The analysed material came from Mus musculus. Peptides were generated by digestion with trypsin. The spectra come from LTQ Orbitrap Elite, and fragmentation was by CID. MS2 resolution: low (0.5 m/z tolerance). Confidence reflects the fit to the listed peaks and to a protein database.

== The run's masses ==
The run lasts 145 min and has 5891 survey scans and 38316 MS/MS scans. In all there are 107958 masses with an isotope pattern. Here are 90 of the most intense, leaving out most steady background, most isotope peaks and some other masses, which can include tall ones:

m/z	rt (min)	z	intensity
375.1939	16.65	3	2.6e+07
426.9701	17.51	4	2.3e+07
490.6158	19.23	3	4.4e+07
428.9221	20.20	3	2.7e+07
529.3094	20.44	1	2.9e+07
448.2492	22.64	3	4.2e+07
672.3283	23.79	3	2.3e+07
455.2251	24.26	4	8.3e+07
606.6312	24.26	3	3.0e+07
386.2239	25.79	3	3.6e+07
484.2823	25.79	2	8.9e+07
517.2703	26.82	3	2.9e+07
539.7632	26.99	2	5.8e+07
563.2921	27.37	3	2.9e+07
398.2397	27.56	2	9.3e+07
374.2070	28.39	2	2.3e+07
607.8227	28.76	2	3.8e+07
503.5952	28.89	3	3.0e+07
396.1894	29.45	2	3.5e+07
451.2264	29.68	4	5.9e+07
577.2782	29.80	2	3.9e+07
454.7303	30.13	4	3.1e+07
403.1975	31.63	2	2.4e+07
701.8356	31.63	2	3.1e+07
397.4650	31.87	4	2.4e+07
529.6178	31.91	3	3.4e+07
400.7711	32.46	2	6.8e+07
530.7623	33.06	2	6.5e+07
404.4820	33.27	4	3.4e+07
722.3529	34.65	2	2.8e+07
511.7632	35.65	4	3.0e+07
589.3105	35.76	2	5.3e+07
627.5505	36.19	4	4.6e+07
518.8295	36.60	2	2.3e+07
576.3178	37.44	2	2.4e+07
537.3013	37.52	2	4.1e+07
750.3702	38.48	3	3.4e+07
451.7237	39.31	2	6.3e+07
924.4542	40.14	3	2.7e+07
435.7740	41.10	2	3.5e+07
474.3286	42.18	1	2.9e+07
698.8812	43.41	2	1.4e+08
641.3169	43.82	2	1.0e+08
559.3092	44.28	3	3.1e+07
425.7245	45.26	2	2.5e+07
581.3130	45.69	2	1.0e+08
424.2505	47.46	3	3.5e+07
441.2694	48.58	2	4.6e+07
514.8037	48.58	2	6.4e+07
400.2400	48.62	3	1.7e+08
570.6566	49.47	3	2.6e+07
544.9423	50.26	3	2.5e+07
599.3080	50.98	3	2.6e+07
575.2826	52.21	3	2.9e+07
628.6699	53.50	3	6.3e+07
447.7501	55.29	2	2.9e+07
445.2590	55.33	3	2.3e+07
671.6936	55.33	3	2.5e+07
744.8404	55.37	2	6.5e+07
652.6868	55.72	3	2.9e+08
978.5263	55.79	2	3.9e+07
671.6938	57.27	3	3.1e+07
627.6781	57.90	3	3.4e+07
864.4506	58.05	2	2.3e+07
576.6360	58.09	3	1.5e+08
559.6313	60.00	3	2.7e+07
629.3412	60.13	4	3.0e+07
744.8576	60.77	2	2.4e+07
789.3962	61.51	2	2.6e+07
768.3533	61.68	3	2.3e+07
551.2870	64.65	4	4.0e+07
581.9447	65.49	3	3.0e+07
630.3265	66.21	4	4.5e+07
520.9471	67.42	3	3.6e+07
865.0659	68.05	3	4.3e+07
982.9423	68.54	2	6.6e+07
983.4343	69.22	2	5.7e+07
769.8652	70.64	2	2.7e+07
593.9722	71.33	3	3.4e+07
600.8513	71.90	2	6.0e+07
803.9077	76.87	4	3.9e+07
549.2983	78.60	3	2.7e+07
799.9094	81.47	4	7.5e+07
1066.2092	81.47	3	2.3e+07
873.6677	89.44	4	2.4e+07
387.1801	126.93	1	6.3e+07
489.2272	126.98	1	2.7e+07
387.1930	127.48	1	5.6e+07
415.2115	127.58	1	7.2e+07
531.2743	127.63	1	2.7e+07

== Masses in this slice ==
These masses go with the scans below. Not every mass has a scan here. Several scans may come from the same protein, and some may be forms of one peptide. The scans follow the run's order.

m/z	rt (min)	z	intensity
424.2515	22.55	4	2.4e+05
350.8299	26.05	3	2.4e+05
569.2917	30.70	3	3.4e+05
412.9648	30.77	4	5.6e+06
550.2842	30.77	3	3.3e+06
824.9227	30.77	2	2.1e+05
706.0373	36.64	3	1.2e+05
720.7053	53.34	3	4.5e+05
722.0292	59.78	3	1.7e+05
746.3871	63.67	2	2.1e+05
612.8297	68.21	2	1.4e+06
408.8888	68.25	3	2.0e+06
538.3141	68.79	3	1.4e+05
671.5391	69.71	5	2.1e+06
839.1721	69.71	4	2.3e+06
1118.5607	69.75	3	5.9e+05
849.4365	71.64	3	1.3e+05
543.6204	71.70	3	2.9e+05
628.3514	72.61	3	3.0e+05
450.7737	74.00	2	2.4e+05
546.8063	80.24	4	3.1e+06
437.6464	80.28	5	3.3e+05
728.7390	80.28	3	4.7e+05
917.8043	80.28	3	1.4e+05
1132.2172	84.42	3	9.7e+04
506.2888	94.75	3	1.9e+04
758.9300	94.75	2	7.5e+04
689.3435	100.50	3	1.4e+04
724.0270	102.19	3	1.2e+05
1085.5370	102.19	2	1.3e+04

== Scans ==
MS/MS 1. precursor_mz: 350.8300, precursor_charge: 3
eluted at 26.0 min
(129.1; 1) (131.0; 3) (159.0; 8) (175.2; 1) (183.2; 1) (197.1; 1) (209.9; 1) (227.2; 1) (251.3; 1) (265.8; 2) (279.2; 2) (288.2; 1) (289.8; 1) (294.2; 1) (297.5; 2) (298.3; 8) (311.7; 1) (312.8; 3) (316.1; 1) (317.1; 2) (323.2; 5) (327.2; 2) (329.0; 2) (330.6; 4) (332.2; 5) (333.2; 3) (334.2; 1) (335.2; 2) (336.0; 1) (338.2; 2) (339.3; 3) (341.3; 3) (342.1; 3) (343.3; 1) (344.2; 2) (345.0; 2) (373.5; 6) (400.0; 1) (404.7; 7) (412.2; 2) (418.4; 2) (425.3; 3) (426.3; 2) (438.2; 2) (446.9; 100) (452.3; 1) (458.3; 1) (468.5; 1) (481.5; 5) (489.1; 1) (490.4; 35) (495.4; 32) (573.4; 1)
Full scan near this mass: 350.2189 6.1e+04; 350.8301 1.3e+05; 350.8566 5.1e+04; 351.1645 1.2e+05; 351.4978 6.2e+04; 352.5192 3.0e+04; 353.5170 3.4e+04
Suggested sequence: ASFNH[Carbamidomethyl]FDR, 45%; else ASFNHFD[Carbamidomethyl]R, 25%
Peak identities under the best match:
- y(6)++, 446.9
- y(7)++, 490.4
- b(2), 159.0

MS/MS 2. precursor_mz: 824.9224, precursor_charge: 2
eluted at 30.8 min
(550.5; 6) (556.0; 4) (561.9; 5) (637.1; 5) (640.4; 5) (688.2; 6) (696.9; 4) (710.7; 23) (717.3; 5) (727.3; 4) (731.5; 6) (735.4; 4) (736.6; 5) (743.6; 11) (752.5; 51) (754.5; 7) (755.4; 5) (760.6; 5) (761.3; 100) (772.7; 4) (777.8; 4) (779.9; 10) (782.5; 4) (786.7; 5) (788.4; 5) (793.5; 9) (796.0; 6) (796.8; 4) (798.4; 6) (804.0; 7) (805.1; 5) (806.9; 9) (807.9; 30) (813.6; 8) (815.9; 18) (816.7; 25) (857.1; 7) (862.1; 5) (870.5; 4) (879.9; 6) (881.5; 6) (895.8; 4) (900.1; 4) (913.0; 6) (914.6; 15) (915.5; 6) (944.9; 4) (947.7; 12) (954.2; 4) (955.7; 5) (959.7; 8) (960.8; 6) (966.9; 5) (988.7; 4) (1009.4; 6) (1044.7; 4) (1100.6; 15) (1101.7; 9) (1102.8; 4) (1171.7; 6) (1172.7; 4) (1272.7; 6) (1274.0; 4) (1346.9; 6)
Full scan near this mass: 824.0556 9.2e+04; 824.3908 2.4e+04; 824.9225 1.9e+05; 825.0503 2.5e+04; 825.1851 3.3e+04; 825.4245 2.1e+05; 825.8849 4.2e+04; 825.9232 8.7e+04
Suggested sequence: KTFTAWC[Carbamidomethyl]NSHLRK, 99%
Peak identities:
- y(5), 640.4
- y(6), 754.5
- y(7), 914.6
- y(8), 1100.6
- y(9), 1171.7
- y(10), 1272.7
- y(11)++, 710.7
- y(12)++, 761.3
- b(6), 735.4
- b(8), 1009.4
- b(11), 1346.9
- y(6)-H2O, 736.6
- precursor-H2O++, 815.9
- y(7) isotope, 915.5
- y(8) isotope, 1101.7
- y(9) isotope, 1172.7

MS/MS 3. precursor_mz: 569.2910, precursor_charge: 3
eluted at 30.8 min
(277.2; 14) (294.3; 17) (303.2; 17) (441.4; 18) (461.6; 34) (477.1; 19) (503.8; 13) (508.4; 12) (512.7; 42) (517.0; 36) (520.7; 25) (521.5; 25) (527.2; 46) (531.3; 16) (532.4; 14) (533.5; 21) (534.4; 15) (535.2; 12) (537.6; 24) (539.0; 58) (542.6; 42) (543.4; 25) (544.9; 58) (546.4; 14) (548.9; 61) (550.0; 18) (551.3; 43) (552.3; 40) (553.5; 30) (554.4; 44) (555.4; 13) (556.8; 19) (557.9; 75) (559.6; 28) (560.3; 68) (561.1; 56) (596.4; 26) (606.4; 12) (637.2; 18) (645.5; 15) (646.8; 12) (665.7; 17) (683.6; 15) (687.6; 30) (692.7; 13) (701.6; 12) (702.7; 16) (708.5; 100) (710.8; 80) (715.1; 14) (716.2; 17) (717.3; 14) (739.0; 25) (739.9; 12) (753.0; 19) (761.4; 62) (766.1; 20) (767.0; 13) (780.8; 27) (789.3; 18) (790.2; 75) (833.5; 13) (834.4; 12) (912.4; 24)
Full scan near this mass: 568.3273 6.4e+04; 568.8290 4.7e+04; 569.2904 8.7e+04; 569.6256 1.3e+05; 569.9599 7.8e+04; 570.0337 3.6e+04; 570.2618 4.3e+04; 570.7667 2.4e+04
Suggested sequence: K[Carbamidomethyl]TFTAWC[Carbamidomethyl]NSHLRK, 40%; else [Carbamidomethyl]-KTFTAWC[Carbamidomethyl]NSHLRK, 20%
Peak identities under the best match:
- y(2), 303.2
- y(8)++, 551.3
- y(11)++, 710.8
- y(12)++, 761.4
- b(5), 606.4

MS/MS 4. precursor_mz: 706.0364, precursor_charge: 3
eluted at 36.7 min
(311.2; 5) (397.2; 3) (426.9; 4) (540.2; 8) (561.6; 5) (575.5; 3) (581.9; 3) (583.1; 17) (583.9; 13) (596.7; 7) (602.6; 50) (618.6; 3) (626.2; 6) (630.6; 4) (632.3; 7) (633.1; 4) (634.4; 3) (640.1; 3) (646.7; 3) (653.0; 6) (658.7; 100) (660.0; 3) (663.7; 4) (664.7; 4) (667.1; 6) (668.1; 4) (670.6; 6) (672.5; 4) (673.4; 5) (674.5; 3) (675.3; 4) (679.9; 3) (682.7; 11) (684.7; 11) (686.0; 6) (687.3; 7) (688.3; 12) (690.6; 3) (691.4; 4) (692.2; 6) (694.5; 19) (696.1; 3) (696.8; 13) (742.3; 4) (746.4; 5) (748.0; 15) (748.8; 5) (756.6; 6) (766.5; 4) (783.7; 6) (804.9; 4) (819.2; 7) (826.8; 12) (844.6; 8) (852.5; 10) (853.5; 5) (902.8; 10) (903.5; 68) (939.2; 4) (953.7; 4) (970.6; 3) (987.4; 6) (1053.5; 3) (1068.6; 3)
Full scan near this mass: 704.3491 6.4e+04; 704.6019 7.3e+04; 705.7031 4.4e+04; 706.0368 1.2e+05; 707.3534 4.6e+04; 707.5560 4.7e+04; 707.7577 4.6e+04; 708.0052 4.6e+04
Suggested sequence: no peptide assigned

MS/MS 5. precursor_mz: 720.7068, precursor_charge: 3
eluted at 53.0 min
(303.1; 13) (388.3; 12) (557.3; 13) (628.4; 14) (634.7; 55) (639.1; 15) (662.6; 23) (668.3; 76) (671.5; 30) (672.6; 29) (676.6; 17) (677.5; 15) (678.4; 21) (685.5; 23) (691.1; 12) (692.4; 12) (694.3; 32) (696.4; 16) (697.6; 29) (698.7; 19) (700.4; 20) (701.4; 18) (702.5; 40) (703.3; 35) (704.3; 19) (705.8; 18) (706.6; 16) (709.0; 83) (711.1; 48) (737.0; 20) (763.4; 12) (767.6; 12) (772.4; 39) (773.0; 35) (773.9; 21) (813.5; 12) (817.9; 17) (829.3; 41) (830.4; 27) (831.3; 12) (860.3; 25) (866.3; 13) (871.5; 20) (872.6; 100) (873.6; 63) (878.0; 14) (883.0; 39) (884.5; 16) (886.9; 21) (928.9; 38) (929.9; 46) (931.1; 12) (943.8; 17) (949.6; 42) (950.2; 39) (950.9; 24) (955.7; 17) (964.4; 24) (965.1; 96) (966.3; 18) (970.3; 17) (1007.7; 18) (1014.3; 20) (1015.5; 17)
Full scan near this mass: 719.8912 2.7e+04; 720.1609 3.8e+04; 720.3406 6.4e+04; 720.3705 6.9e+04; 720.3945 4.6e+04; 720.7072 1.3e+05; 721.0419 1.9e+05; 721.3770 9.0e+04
Suggested sequence: ASTHETWAYGK[Carbamidomethyl]EQILLQK, 65%; else ASTHETWAYGKE[Carbamidomethyl]QILLQK, 10%
Peak identities under the best match:
- y(3), 388.3
- y(7), 871.5
- y(9)++, 557.3
- y(10)++, 639.1
- y(12)++, 767.6
- y(13)++, 817.9
- y(15)++, 950.9
- y(15)+++, 634.7
- y(16)+++, 668.3
- b(7), 813.5
- b(8), 884.5
- b(15)++, 886.9
- b(16)++, 943.8
- b(17)++, 1007.7

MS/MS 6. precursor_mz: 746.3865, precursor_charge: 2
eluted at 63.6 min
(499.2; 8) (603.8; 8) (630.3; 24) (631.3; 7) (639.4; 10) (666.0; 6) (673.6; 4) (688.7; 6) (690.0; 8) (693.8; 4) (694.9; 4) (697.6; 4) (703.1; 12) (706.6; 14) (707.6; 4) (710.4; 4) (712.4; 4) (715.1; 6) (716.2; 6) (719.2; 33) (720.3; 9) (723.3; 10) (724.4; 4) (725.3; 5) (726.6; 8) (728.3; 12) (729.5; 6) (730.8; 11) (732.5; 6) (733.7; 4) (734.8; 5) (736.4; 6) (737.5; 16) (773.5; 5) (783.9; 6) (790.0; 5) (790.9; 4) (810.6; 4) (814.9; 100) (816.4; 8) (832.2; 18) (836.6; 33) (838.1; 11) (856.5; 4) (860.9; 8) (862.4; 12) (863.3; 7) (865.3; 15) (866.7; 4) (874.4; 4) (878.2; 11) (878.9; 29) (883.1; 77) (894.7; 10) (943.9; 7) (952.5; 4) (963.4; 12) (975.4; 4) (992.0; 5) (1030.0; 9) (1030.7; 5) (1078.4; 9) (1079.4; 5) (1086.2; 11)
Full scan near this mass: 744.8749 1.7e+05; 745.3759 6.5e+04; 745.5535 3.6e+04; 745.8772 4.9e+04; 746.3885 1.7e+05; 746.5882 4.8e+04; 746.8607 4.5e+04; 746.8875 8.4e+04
Suggested sequence: LTAKDFADMPNLR, 99%
Peak identities:
- y(4), 499.2
- y(5), 630.3
- y(7), 816.4
- y(8), 963.4
- y(9), 1078.4
- y(10)++, 603.8
- y(11)++, 639.4
- y(12)++, 690.0
- b(8), 862.4
- y(6)-NH3, 728.3
- b(9)-H2O, 975.4
- precursor-H2O++, 737.5
- y(5) isotope, 631.3
- b(8) isotope, 863.3
- y(9) isotope, 1079.4

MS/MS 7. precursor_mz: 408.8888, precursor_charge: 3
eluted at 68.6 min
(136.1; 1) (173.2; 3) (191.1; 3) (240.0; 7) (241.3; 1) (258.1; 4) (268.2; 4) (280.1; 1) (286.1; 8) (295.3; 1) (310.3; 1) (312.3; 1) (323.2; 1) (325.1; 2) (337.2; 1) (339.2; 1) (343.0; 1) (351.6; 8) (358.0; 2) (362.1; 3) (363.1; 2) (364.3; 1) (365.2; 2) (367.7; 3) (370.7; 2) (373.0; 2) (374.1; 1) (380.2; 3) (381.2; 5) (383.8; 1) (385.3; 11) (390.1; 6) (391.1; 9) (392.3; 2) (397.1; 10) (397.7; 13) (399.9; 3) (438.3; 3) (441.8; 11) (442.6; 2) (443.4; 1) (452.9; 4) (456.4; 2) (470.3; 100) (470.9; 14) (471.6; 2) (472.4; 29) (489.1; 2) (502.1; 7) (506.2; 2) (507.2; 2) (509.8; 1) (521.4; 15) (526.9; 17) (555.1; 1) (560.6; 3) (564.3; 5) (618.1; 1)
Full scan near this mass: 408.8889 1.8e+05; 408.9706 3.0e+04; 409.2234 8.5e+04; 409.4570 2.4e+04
Suggested sequence: DGLGLC[Carbamidomethyl]ALIHR, 99%
Peak identities:
- y(6)++, 385.3
- y(7)++, 441.8
- y(8)++, 470.3
- y(9)++, 526.9
- b(2), 173.2
- b(3), 286.1
- y(4)-NH3, 521.4
- b(3)-H2O, 268.2
- b(5)-H2O, 438.3
- a(3), 258.1

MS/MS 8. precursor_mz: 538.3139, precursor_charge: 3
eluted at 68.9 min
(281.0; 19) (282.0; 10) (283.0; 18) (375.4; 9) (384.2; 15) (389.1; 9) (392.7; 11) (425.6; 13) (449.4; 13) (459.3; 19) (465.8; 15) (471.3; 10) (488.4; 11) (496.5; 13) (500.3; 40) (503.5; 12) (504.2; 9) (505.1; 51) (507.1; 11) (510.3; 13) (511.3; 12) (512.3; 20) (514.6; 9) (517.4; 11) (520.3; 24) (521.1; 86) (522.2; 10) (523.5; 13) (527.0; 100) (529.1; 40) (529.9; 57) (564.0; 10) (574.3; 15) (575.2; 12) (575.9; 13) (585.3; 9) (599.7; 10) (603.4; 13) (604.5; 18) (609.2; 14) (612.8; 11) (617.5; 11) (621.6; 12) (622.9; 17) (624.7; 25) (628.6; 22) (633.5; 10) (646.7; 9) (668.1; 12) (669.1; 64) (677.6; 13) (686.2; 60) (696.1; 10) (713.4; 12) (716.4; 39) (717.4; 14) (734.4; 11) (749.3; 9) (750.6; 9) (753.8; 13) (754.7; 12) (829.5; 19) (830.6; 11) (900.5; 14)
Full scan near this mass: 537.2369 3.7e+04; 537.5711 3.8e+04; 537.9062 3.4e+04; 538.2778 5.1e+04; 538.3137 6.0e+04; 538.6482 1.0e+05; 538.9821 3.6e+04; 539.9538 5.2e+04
Suggested sequence: NKDINKAILDDLLK, 99%
Peak identities:
- y(4), 488.4
- y(5), 603.4
- y(6), 716.4
- y(7), 829.5
- y(8), 900.5
- y(11)++, 628.6
- y(12)++, 686.2
- y(13)+++, 500.3
- b(4), 471.3
- b(5), 585.3
- b(6), 713.4
- b(7)++, 392.7
- b(8)++, 449.4
- y(6) isotope, 717.4
- y(7) isotope, 830.6

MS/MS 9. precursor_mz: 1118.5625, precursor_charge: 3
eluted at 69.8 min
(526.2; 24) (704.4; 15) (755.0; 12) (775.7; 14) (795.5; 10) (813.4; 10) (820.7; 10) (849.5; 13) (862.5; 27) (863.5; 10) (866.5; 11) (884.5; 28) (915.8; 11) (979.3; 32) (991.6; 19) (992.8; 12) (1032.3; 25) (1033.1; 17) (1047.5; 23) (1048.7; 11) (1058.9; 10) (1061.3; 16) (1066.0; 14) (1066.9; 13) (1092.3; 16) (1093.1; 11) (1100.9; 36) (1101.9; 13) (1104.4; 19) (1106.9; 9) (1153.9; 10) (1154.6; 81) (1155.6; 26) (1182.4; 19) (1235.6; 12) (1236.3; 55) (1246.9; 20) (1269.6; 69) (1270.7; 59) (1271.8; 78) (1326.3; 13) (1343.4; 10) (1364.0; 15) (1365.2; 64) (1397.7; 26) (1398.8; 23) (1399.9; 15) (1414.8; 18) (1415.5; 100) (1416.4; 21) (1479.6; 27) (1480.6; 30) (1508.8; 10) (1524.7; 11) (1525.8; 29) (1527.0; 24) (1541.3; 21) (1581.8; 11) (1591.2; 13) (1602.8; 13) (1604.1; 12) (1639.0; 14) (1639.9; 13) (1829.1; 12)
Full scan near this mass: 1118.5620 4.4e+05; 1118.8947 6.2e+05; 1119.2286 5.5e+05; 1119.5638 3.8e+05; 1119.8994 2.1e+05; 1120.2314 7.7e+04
Suggested sequence: ASTHETWAYGKEQILLQKDYESASLTEVR, 99%
Peak identities:
- y(6), 704.4
- y(8), 862.5
- y(9), 991.6
- y(10), 1154.6
- y(11), 1269.6
- y(12), 1397.7
- y(13), 1525.8
- y(14), 1639.0
- y(21)++, 1235.6
- y(24)++, 1414.8
- y(25)++, 1479.6
- y(26)+++, 1032.3
- y(27)+++, 1066.0
- b(5), 526.2
- b(7), 813.4
- b(9), 1047.5
- b(10), 1104.4
- b(14), 1602.8
- b(16), 1829.1
- b(17)++, 979.3
- b(19)++, 1100.9
- b(20)++, 1182.4
- b(21)++, 1246.9
- b(7)-H2O, 795.5
- b(8)-H2O, 866.5
- b(15)-H2O++, 849.5
- b(8) or b(23)+++, 884.5
- y(8) isotope, 863.5
- y(9) isotope, 992.8
- b(9) isotope, 1048.7
- y(10) isotope, 1155.6
- y(11) isotope, 1270.7
- y(12) isotope, 1398.8
- y(13) isotope, 1527.0
- y(14) isotope, 1639.9

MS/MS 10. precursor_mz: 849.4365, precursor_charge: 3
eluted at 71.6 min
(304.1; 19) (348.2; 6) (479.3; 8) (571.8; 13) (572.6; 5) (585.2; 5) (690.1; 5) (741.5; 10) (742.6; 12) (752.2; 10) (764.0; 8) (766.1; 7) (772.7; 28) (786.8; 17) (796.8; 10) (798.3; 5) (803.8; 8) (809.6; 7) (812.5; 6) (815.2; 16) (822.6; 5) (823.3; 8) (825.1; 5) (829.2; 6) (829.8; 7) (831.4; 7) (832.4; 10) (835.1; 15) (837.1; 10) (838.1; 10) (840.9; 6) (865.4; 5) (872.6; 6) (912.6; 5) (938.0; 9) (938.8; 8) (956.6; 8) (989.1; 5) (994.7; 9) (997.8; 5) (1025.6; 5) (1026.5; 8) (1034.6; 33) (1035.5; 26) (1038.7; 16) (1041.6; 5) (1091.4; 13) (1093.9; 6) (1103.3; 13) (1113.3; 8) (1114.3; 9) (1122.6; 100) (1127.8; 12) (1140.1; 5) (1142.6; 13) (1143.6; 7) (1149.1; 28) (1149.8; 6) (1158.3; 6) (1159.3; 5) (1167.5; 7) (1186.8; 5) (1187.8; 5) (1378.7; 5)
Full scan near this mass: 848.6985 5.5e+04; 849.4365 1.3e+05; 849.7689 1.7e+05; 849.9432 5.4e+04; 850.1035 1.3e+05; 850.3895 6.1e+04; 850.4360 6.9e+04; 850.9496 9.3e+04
Suggested sequence: HLDIPKMLDAEDIVNTPKPDER, 90%
Peak identities:
- y(2), 304.1
- y(6), 741.5
- y(8), 956.6
- y(13)++, 742.6
- y(18)++, 1034.6
- y(19)++, 1091.4
- y(20)++, 1149.1
- y(21)+++, 803.8
- b(4), 479.3
- b(12), 1378.7
- b(21)++, 1186.8
- b(3)-H2O, 348.2
- b(14)-H2O++, 786.8
- b(20)-H2O++, 1113.3

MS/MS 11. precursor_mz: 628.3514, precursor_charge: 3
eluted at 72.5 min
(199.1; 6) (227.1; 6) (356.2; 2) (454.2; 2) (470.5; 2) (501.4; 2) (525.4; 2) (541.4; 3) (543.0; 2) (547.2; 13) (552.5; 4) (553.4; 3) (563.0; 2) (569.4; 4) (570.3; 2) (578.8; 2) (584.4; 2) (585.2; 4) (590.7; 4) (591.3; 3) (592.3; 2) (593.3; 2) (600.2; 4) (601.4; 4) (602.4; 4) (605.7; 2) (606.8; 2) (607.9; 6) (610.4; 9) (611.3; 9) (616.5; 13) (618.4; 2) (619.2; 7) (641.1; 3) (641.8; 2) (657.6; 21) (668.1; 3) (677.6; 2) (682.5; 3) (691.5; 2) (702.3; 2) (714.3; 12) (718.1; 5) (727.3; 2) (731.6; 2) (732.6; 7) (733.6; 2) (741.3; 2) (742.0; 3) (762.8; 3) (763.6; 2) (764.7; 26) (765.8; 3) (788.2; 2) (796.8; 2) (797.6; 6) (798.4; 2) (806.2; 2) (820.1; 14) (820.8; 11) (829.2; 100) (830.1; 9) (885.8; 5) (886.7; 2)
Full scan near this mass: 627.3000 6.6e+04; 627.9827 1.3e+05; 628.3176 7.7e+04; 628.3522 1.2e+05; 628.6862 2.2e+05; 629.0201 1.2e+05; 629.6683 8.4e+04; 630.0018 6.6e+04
Suggested sequence: LLETIDQLHLEFAK[Carbamidomethyl]R, 50%; else LLETIDQLH[Carbamidomethyl]LEFAKR, 15%
Peak identities under the best match:
- y(10)++, 657.6
- y(11)++, 714.3
- y(12)++, 764.7
- y(13)++, 829.2
- b(2), 227.1
- y(13)-H2O+++, 547.2
- a(2), 199.1

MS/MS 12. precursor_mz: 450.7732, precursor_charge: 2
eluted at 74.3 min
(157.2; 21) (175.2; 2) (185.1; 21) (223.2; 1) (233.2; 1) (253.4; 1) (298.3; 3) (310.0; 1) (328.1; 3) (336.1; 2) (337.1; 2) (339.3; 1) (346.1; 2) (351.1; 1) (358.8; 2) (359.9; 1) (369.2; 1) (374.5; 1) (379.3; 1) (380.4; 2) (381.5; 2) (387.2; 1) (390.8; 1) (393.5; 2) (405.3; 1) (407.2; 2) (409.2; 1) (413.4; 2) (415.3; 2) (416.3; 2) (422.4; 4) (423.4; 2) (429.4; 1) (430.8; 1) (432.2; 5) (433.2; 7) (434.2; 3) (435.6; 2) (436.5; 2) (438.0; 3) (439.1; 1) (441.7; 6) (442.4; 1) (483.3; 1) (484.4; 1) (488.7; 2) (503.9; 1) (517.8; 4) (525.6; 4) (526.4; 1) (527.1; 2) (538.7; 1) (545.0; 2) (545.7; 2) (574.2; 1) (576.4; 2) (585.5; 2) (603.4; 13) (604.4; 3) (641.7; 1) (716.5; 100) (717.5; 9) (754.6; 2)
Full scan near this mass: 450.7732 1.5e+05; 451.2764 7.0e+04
Suggested sequence: AILDDLLK, 99%
Peak identities:
- y(5), 603.4
- y(6), 716.5
- y(6)++, 358.8
- y(7)++, 415.3
- b(2), 185.1
- b(3), 298.3
- b(4), 413.4
- a(2), 157.2
- y(5) isotope, 604.4
- y(6) isotope, 717.5

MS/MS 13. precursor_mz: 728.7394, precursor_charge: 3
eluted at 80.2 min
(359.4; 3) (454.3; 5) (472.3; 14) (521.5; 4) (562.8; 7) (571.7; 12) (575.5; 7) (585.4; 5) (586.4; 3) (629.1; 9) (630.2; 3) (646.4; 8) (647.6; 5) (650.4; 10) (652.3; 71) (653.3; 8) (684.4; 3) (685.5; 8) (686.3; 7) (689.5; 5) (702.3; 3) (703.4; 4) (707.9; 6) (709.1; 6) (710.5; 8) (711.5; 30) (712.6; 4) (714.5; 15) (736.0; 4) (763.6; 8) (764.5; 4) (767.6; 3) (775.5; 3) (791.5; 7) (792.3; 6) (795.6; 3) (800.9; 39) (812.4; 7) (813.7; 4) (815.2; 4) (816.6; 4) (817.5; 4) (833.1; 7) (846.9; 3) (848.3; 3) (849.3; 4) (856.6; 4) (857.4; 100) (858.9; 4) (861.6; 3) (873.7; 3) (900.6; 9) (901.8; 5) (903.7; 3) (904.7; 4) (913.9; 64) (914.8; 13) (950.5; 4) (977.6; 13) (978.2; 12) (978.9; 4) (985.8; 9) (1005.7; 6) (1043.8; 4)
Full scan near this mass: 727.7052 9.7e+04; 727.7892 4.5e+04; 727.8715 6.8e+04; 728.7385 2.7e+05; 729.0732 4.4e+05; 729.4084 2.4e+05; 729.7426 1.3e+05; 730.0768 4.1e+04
Suggested sequence: TEKLLETIDQLHLEFAKR, 99%
Peak identities:
- y(4), 521.5
- y(5), 650.4
- y(6), 763.6
- y(7), 900.6
- y(9)++, 571.7
- y(10)++, 629.1
- y(11)++, 685.5
- y(12)++, 736.0
- y(13)++, 800.9
- y(14)++, 857.4
- y(15)++, 913.9
- y(16)++, 977.6
- y(16)+++, 652.3
- b(4), 472.3
- b(5), 585.4
- b(6), 714.5
- b(12)++, 711.5
- y(6) isotope, 764.5
- y(7) isotope, 901.8

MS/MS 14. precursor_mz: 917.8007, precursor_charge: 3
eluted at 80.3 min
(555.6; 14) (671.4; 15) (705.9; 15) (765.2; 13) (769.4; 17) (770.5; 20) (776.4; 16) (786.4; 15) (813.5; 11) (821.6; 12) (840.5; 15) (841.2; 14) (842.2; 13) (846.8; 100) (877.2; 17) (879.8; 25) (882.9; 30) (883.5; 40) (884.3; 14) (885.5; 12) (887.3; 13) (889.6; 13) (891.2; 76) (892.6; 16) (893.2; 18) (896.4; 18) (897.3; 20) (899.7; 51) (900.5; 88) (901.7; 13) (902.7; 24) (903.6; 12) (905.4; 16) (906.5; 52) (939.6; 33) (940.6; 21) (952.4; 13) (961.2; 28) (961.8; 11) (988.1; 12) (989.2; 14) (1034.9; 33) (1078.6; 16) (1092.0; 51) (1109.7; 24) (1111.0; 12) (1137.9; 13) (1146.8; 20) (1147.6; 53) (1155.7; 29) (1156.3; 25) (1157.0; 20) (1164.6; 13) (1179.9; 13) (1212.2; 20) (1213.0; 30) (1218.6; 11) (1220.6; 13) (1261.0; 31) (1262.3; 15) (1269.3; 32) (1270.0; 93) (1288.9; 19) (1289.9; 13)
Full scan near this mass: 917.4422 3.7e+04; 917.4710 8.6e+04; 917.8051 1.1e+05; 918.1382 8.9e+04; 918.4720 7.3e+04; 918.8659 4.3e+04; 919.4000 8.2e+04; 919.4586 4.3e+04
Suggested sequence: NVNIQNFHTSWK[Carboxymethyl]DGLGLC[Carbamidomethyl]ALIHR, 70%
Peak identities:
- y(6), 769.4
- y(8), 939.6
- y(10), 1109.7
- y(10)++, 555.6
- y(12)++, 705.9
- y(15)++, 893.2
- y(16)++, 961.8
- y(17)++, 1034.9
- y(18)++, 1092.0
- y(19)++, 1156.3
- y(20)++, 1213.0
- y(21)++, 1270.0
- y(21)+++, 846.8
- b(10), 1155.7
- b(11)++, 671.4
- b(21)++, 1220.6
- y(8) isotope, 940.6

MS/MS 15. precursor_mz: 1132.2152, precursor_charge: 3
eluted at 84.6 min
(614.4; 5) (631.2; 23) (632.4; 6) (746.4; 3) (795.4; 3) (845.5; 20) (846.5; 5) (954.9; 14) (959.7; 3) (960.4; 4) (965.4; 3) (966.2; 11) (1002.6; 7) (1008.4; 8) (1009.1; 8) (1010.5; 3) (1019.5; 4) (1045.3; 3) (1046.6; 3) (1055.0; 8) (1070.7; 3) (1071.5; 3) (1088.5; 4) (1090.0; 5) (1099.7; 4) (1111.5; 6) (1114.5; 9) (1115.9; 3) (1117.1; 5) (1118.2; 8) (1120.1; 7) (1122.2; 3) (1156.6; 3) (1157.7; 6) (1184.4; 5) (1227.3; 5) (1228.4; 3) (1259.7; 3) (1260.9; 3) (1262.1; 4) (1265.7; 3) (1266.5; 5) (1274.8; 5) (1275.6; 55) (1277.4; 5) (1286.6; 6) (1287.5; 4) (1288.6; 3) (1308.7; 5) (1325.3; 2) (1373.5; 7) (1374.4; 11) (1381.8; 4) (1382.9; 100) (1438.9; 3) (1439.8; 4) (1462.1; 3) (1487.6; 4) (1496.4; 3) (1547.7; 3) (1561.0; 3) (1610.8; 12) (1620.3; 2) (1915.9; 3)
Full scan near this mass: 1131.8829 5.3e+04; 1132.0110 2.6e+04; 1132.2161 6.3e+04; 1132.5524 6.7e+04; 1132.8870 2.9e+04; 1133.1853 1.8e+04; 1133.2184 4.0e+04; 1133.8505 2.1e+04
Suggested sequence: LQEEMLQREEAESTLQ[Deamidated]SFRQDVDNASLAR, 50%; else LQEEMLQREEAESTLQSFRQ[Deamidated]DVDNASLAR, 30%; else LQ[Deamidated]EEMLQREEAESTLQSFRQDVDNASLAR, 5%
Peak identities under the best match:
- y(7), 746.4
- y(8), 845.5
- y(10), 1088.5
- y(17)++, 954.9
- y(18)++, 1019.5
- y(19)++, 1055.0
- y(22)++, 1262.1
- y(25)+++, 966.2
- b(5), 631.2
- b(9), 1157.7
- b(10), 1286.6
- b(17)++, 1002.6
- b(21)++, 1275.6
- b(22)++, 1325.3
- b(28)++, 1610.8
- y(14)-H2O++, 795.4
- y(24)++ or b(23)++, 1382.9
- b(5) isotope, 632.4
- y(8) isotope, 846.5
- b(10) isotope, 1287.5

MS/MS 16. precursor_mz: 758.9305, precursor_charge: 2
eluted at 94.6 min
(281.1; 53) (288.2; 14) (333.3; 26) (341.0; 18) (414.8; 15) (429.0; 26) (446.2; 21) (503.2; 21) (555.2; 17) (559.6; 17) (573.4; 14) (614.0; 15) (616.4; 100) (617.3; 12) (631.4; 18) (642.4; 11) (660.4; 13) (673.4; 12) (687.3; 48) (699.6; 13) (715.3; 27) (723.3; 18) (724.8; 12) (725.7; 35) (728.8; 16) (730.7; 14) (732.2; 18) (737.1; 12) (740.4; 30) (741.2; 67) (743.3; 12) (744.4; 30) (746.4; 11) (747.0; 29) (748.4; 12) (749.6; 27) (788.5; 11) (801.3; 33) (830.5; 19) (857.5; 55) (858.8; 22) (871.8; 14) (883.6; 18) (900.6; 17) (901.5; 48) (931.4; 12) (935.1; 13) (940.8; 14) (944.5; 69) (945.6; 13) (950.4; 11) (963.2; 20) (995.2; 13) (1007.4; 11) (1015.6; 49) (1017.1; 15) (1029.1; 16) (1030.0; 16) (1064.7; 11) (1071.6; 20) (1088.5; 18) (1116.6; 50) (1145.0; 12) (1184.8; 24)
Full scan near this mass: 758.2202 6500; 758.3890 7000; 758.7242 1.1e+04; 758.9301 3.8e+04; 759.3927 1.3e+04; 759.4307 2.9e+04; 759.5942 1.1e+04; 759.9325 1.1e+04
Suggested sequence: MGVITASGLAGLLSAR, 99%
Peak identities:
- y(3), 333.3
- y(4), 446.2
- y(6), 616.4
- y(7), 687.3
- y(9), 857.5
- y(10), 944.5
- y(11), 1015.6
- y(12), 1116.6
- b(3), 288.2
- b(6), 573.4
- b(7), 660.4
- b(9), 830.5
- b(10), 901.5
- b(12), 1071.6
- b(6)-H2O, 555.2
- b(7)-H2O, 642.4
- y(6) isotope, 617.3
- y(10) isotope, 945.6

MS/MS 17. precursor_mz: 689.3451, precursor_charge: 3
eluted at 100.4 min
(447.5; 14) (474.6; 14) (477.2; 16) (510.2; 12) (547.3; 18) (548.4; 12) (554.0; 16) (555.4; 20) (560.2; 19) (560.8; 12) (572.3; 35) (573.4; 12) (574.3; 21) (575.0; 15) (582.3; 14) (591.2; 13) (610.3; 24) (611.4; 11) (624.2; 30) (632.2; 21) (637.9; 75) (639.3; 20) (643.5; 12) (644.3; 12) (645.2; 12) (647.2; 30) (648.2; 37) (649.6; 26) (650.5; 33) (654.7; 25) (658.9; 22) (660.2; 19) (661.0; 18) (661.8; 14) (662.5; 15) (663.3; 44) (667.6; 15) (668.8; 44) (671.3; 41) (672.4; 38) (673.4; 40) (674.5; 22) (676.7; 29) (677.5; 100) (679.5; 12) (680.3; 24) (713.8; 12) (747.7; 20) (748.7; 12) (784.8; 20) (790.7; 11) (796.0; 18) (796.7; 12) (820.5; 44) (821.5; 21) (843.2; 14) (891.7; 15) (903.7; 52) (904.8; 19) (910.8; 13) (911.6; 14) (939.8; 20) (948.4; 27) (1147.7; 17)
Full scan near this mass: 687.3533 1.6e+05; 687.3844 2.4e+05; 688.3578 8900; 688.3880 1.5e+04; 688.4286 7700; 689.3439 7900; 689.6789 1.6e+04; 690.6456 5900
Suggested sequence: GAAMVGSDMVVTVEFTNPLK, 85%
Peak identities:
- y(5), 572.3
- y(10), 1147.7
- y(11)++, 624.2
- y(14)++, 790.7
- b(9), 820.5
- y(5)-NH3, 555.4
- b(8)-H2O, 671.3
- b(7) or y(10)++, 574.3
- y(5) isotope, 573.4
- b(9) isotope, 821.5

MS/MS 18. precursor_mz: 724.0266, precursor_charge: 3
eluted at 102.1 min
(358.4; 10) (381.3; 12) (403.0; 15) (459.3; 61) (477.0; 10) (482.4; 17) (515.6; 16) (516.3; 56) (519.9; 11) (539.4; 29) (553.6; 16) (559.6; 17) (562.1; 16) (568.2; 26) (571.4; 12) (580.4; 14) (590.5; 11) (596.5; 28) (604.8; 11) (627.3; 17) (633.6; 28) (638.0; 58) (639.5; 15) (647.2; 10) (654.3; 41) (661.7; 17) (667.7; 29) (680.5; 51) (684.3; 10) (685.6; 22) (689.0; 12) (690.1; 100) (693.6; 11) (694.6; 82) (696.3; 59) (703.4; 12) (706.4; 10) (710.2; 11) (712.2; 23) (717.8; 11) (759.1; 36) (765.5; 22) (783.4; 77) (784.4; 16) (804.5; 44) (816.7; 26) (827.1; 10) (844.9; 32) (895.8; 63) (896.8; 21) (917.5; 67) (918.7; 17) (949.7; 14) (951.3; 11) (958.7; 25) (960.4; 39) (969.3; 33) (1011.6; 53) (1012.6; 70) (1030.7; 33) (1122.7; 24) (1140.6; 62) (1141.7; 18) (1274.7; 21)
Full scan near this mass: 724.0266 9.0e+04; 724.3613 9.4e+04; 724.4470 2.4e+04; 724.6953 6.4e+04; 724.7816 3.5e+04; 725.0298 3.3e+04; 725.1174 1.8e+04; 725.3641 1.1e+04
Suggested sequence: RLDFTGNLIEDIEDGTFSK, 99%
Peak identities:
- y(3), 381.3
- y(4), 482.4
- y(5), 539.4
- y(6), 654.3
- y(7), 783.4
- y(9), 1011.6
- y(10), 1140.6
- y(11)++, 627.3
- y(17)++, 951.3
- b(7), 804.5
- b(7)++, 403.0
- b(8), 917.5
- b(8)++, 459.3
- b(9), 1030.7
- b(10)++, 580.4
- b(11), 1274.7
- b(11)++, 638.0
- b(12)++, 694.6
- b(13)++, 759.1
- b(14)++, 816.7
- b(15)++, 844.9
- b(16)++, 895.8
- b(17)++, 969.3
- b(18)++, 1012.6
- b(12)-H2O++, 685.6
- y(7) isotope, 784.4
- y(10) isotope, 1141.7

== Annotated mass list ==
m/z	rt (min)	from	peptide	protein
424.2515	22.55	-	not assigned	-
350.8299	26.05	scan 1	ASFNH[Carbamidomethyl]FDR (only a guess)	Actn2 (or a close relative), if the peptide is right
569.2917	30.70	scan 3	K[Carbamidomethyl]TFTAWC[Carbamidomethyl]NSHLRK (only a guess)	Actn2 (or a close relative), if the peptide is right
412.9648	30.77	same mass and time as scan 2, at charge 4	KTFTAWC[Carbamidomethyl]NSHLRK	Actn2 (or a close relative)
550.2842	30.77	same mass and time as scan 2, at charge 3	KTFTAWC[Carbamidomethyl]NSHLRK	Actn2 (or a close relative)
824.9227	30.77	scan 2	KTFTAWC[Carbamidomethyl]NSHLRK	Actn2 (or a close relative)
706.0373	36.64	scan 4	not assigned	-
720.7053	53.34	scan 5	ASTHETWAYGK[Carbamidomethyl]EQILLQK (uncertain)	Actn2, if the peptide is right
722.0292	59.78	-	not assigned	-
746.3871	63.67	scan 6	LTAKDFADMPNLR	Ogn
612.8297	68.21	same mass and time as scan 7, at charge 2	DGLGLC[Carbamidomethyl]ALIHR	Actn2
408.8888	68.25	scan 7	DGLGLC[Carbamidomethyl]ALIHR	Actn2
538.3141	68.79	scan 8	NKDINKAILDDLLK	Acsl1
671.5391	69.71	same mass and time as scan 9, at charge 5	ASTHETWAYGKEQILLQKDYESASLTEVR	Actn2
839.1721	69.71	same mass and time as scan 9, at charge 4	ASTHETWAYGKEQILLQKDYESASLTEVR	Actn2
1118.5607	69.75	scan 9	ASTHETWAYGKEQILLQKDYESASLTEVR	Actn2
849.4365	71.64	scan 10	HLDIPKMLDAEDIVNTPKPDER	Actn2
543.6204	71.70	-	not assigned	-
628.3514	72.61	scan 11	LLETIDQLHLEFAK[Carbamidomethyl]R (only a guess)	Actn2, if the peptide is right
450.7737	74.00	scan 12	AILDDLLK	Acsl1
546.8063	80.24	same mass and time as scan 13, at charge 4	TEKLLETIDQLHLEFAKR	Actn2
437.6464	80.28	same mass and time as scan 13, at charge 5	TEKLLETIDQLHLEFAKR	Actn2
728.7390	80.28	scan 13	TEKLLETIDQLHLEFAKR	Actn2
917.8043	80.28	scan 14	NVNIQNFHTSWK[Carboxymethyl]DGLGLC[Carbamidomethyl]ALIHR (uncertain)	Actn2, if the peptide is right
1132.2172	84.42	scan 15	LQEEMLQREEAESTLQ[Deamidated]SFRQDVDNASLAR (site uncertain)	Vim
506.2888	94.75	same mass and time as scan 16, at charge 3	MGVITASGLAGLLSAR	Apool
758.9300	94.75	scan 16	MGVITASGLAGLLSAR	Apool
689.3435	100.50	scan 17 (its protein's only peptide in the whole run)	GAAMVGSDMVVTVEFTNPLK	F13a1 (rests on one peptide)
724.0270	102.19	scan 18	RLDFTGNLIEDIEDGTFSK	Ogn
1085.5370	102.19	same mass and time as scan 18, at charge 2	RLDFTGNLIEDIEDGTFSK	Ogn

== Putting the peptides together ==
- Scans 2, 7, 9, 10 and 13: 5 peptides of Alpha-actinin-2 (Actn2, Q9JI91). These scans cover residues 42-54, 182-192, 222-243, 410-438 and 507-524 of its 894 residues. 1 of the peptides could also come from a close relative. Scans 1, 3, 5, 11 and 14 may belong here too.
- Scans 6 and 18: 2 peptides of Mimecan (Ogn, Q62000). These scans cover residues 134-165 of its 298 residues.
- Scans 8 and 12: 2 peptides of Long-chain-fatty-acid--CoA ligase 1 (Acsl1, P41216). These scans cover residues 628-641 of its 699 residues.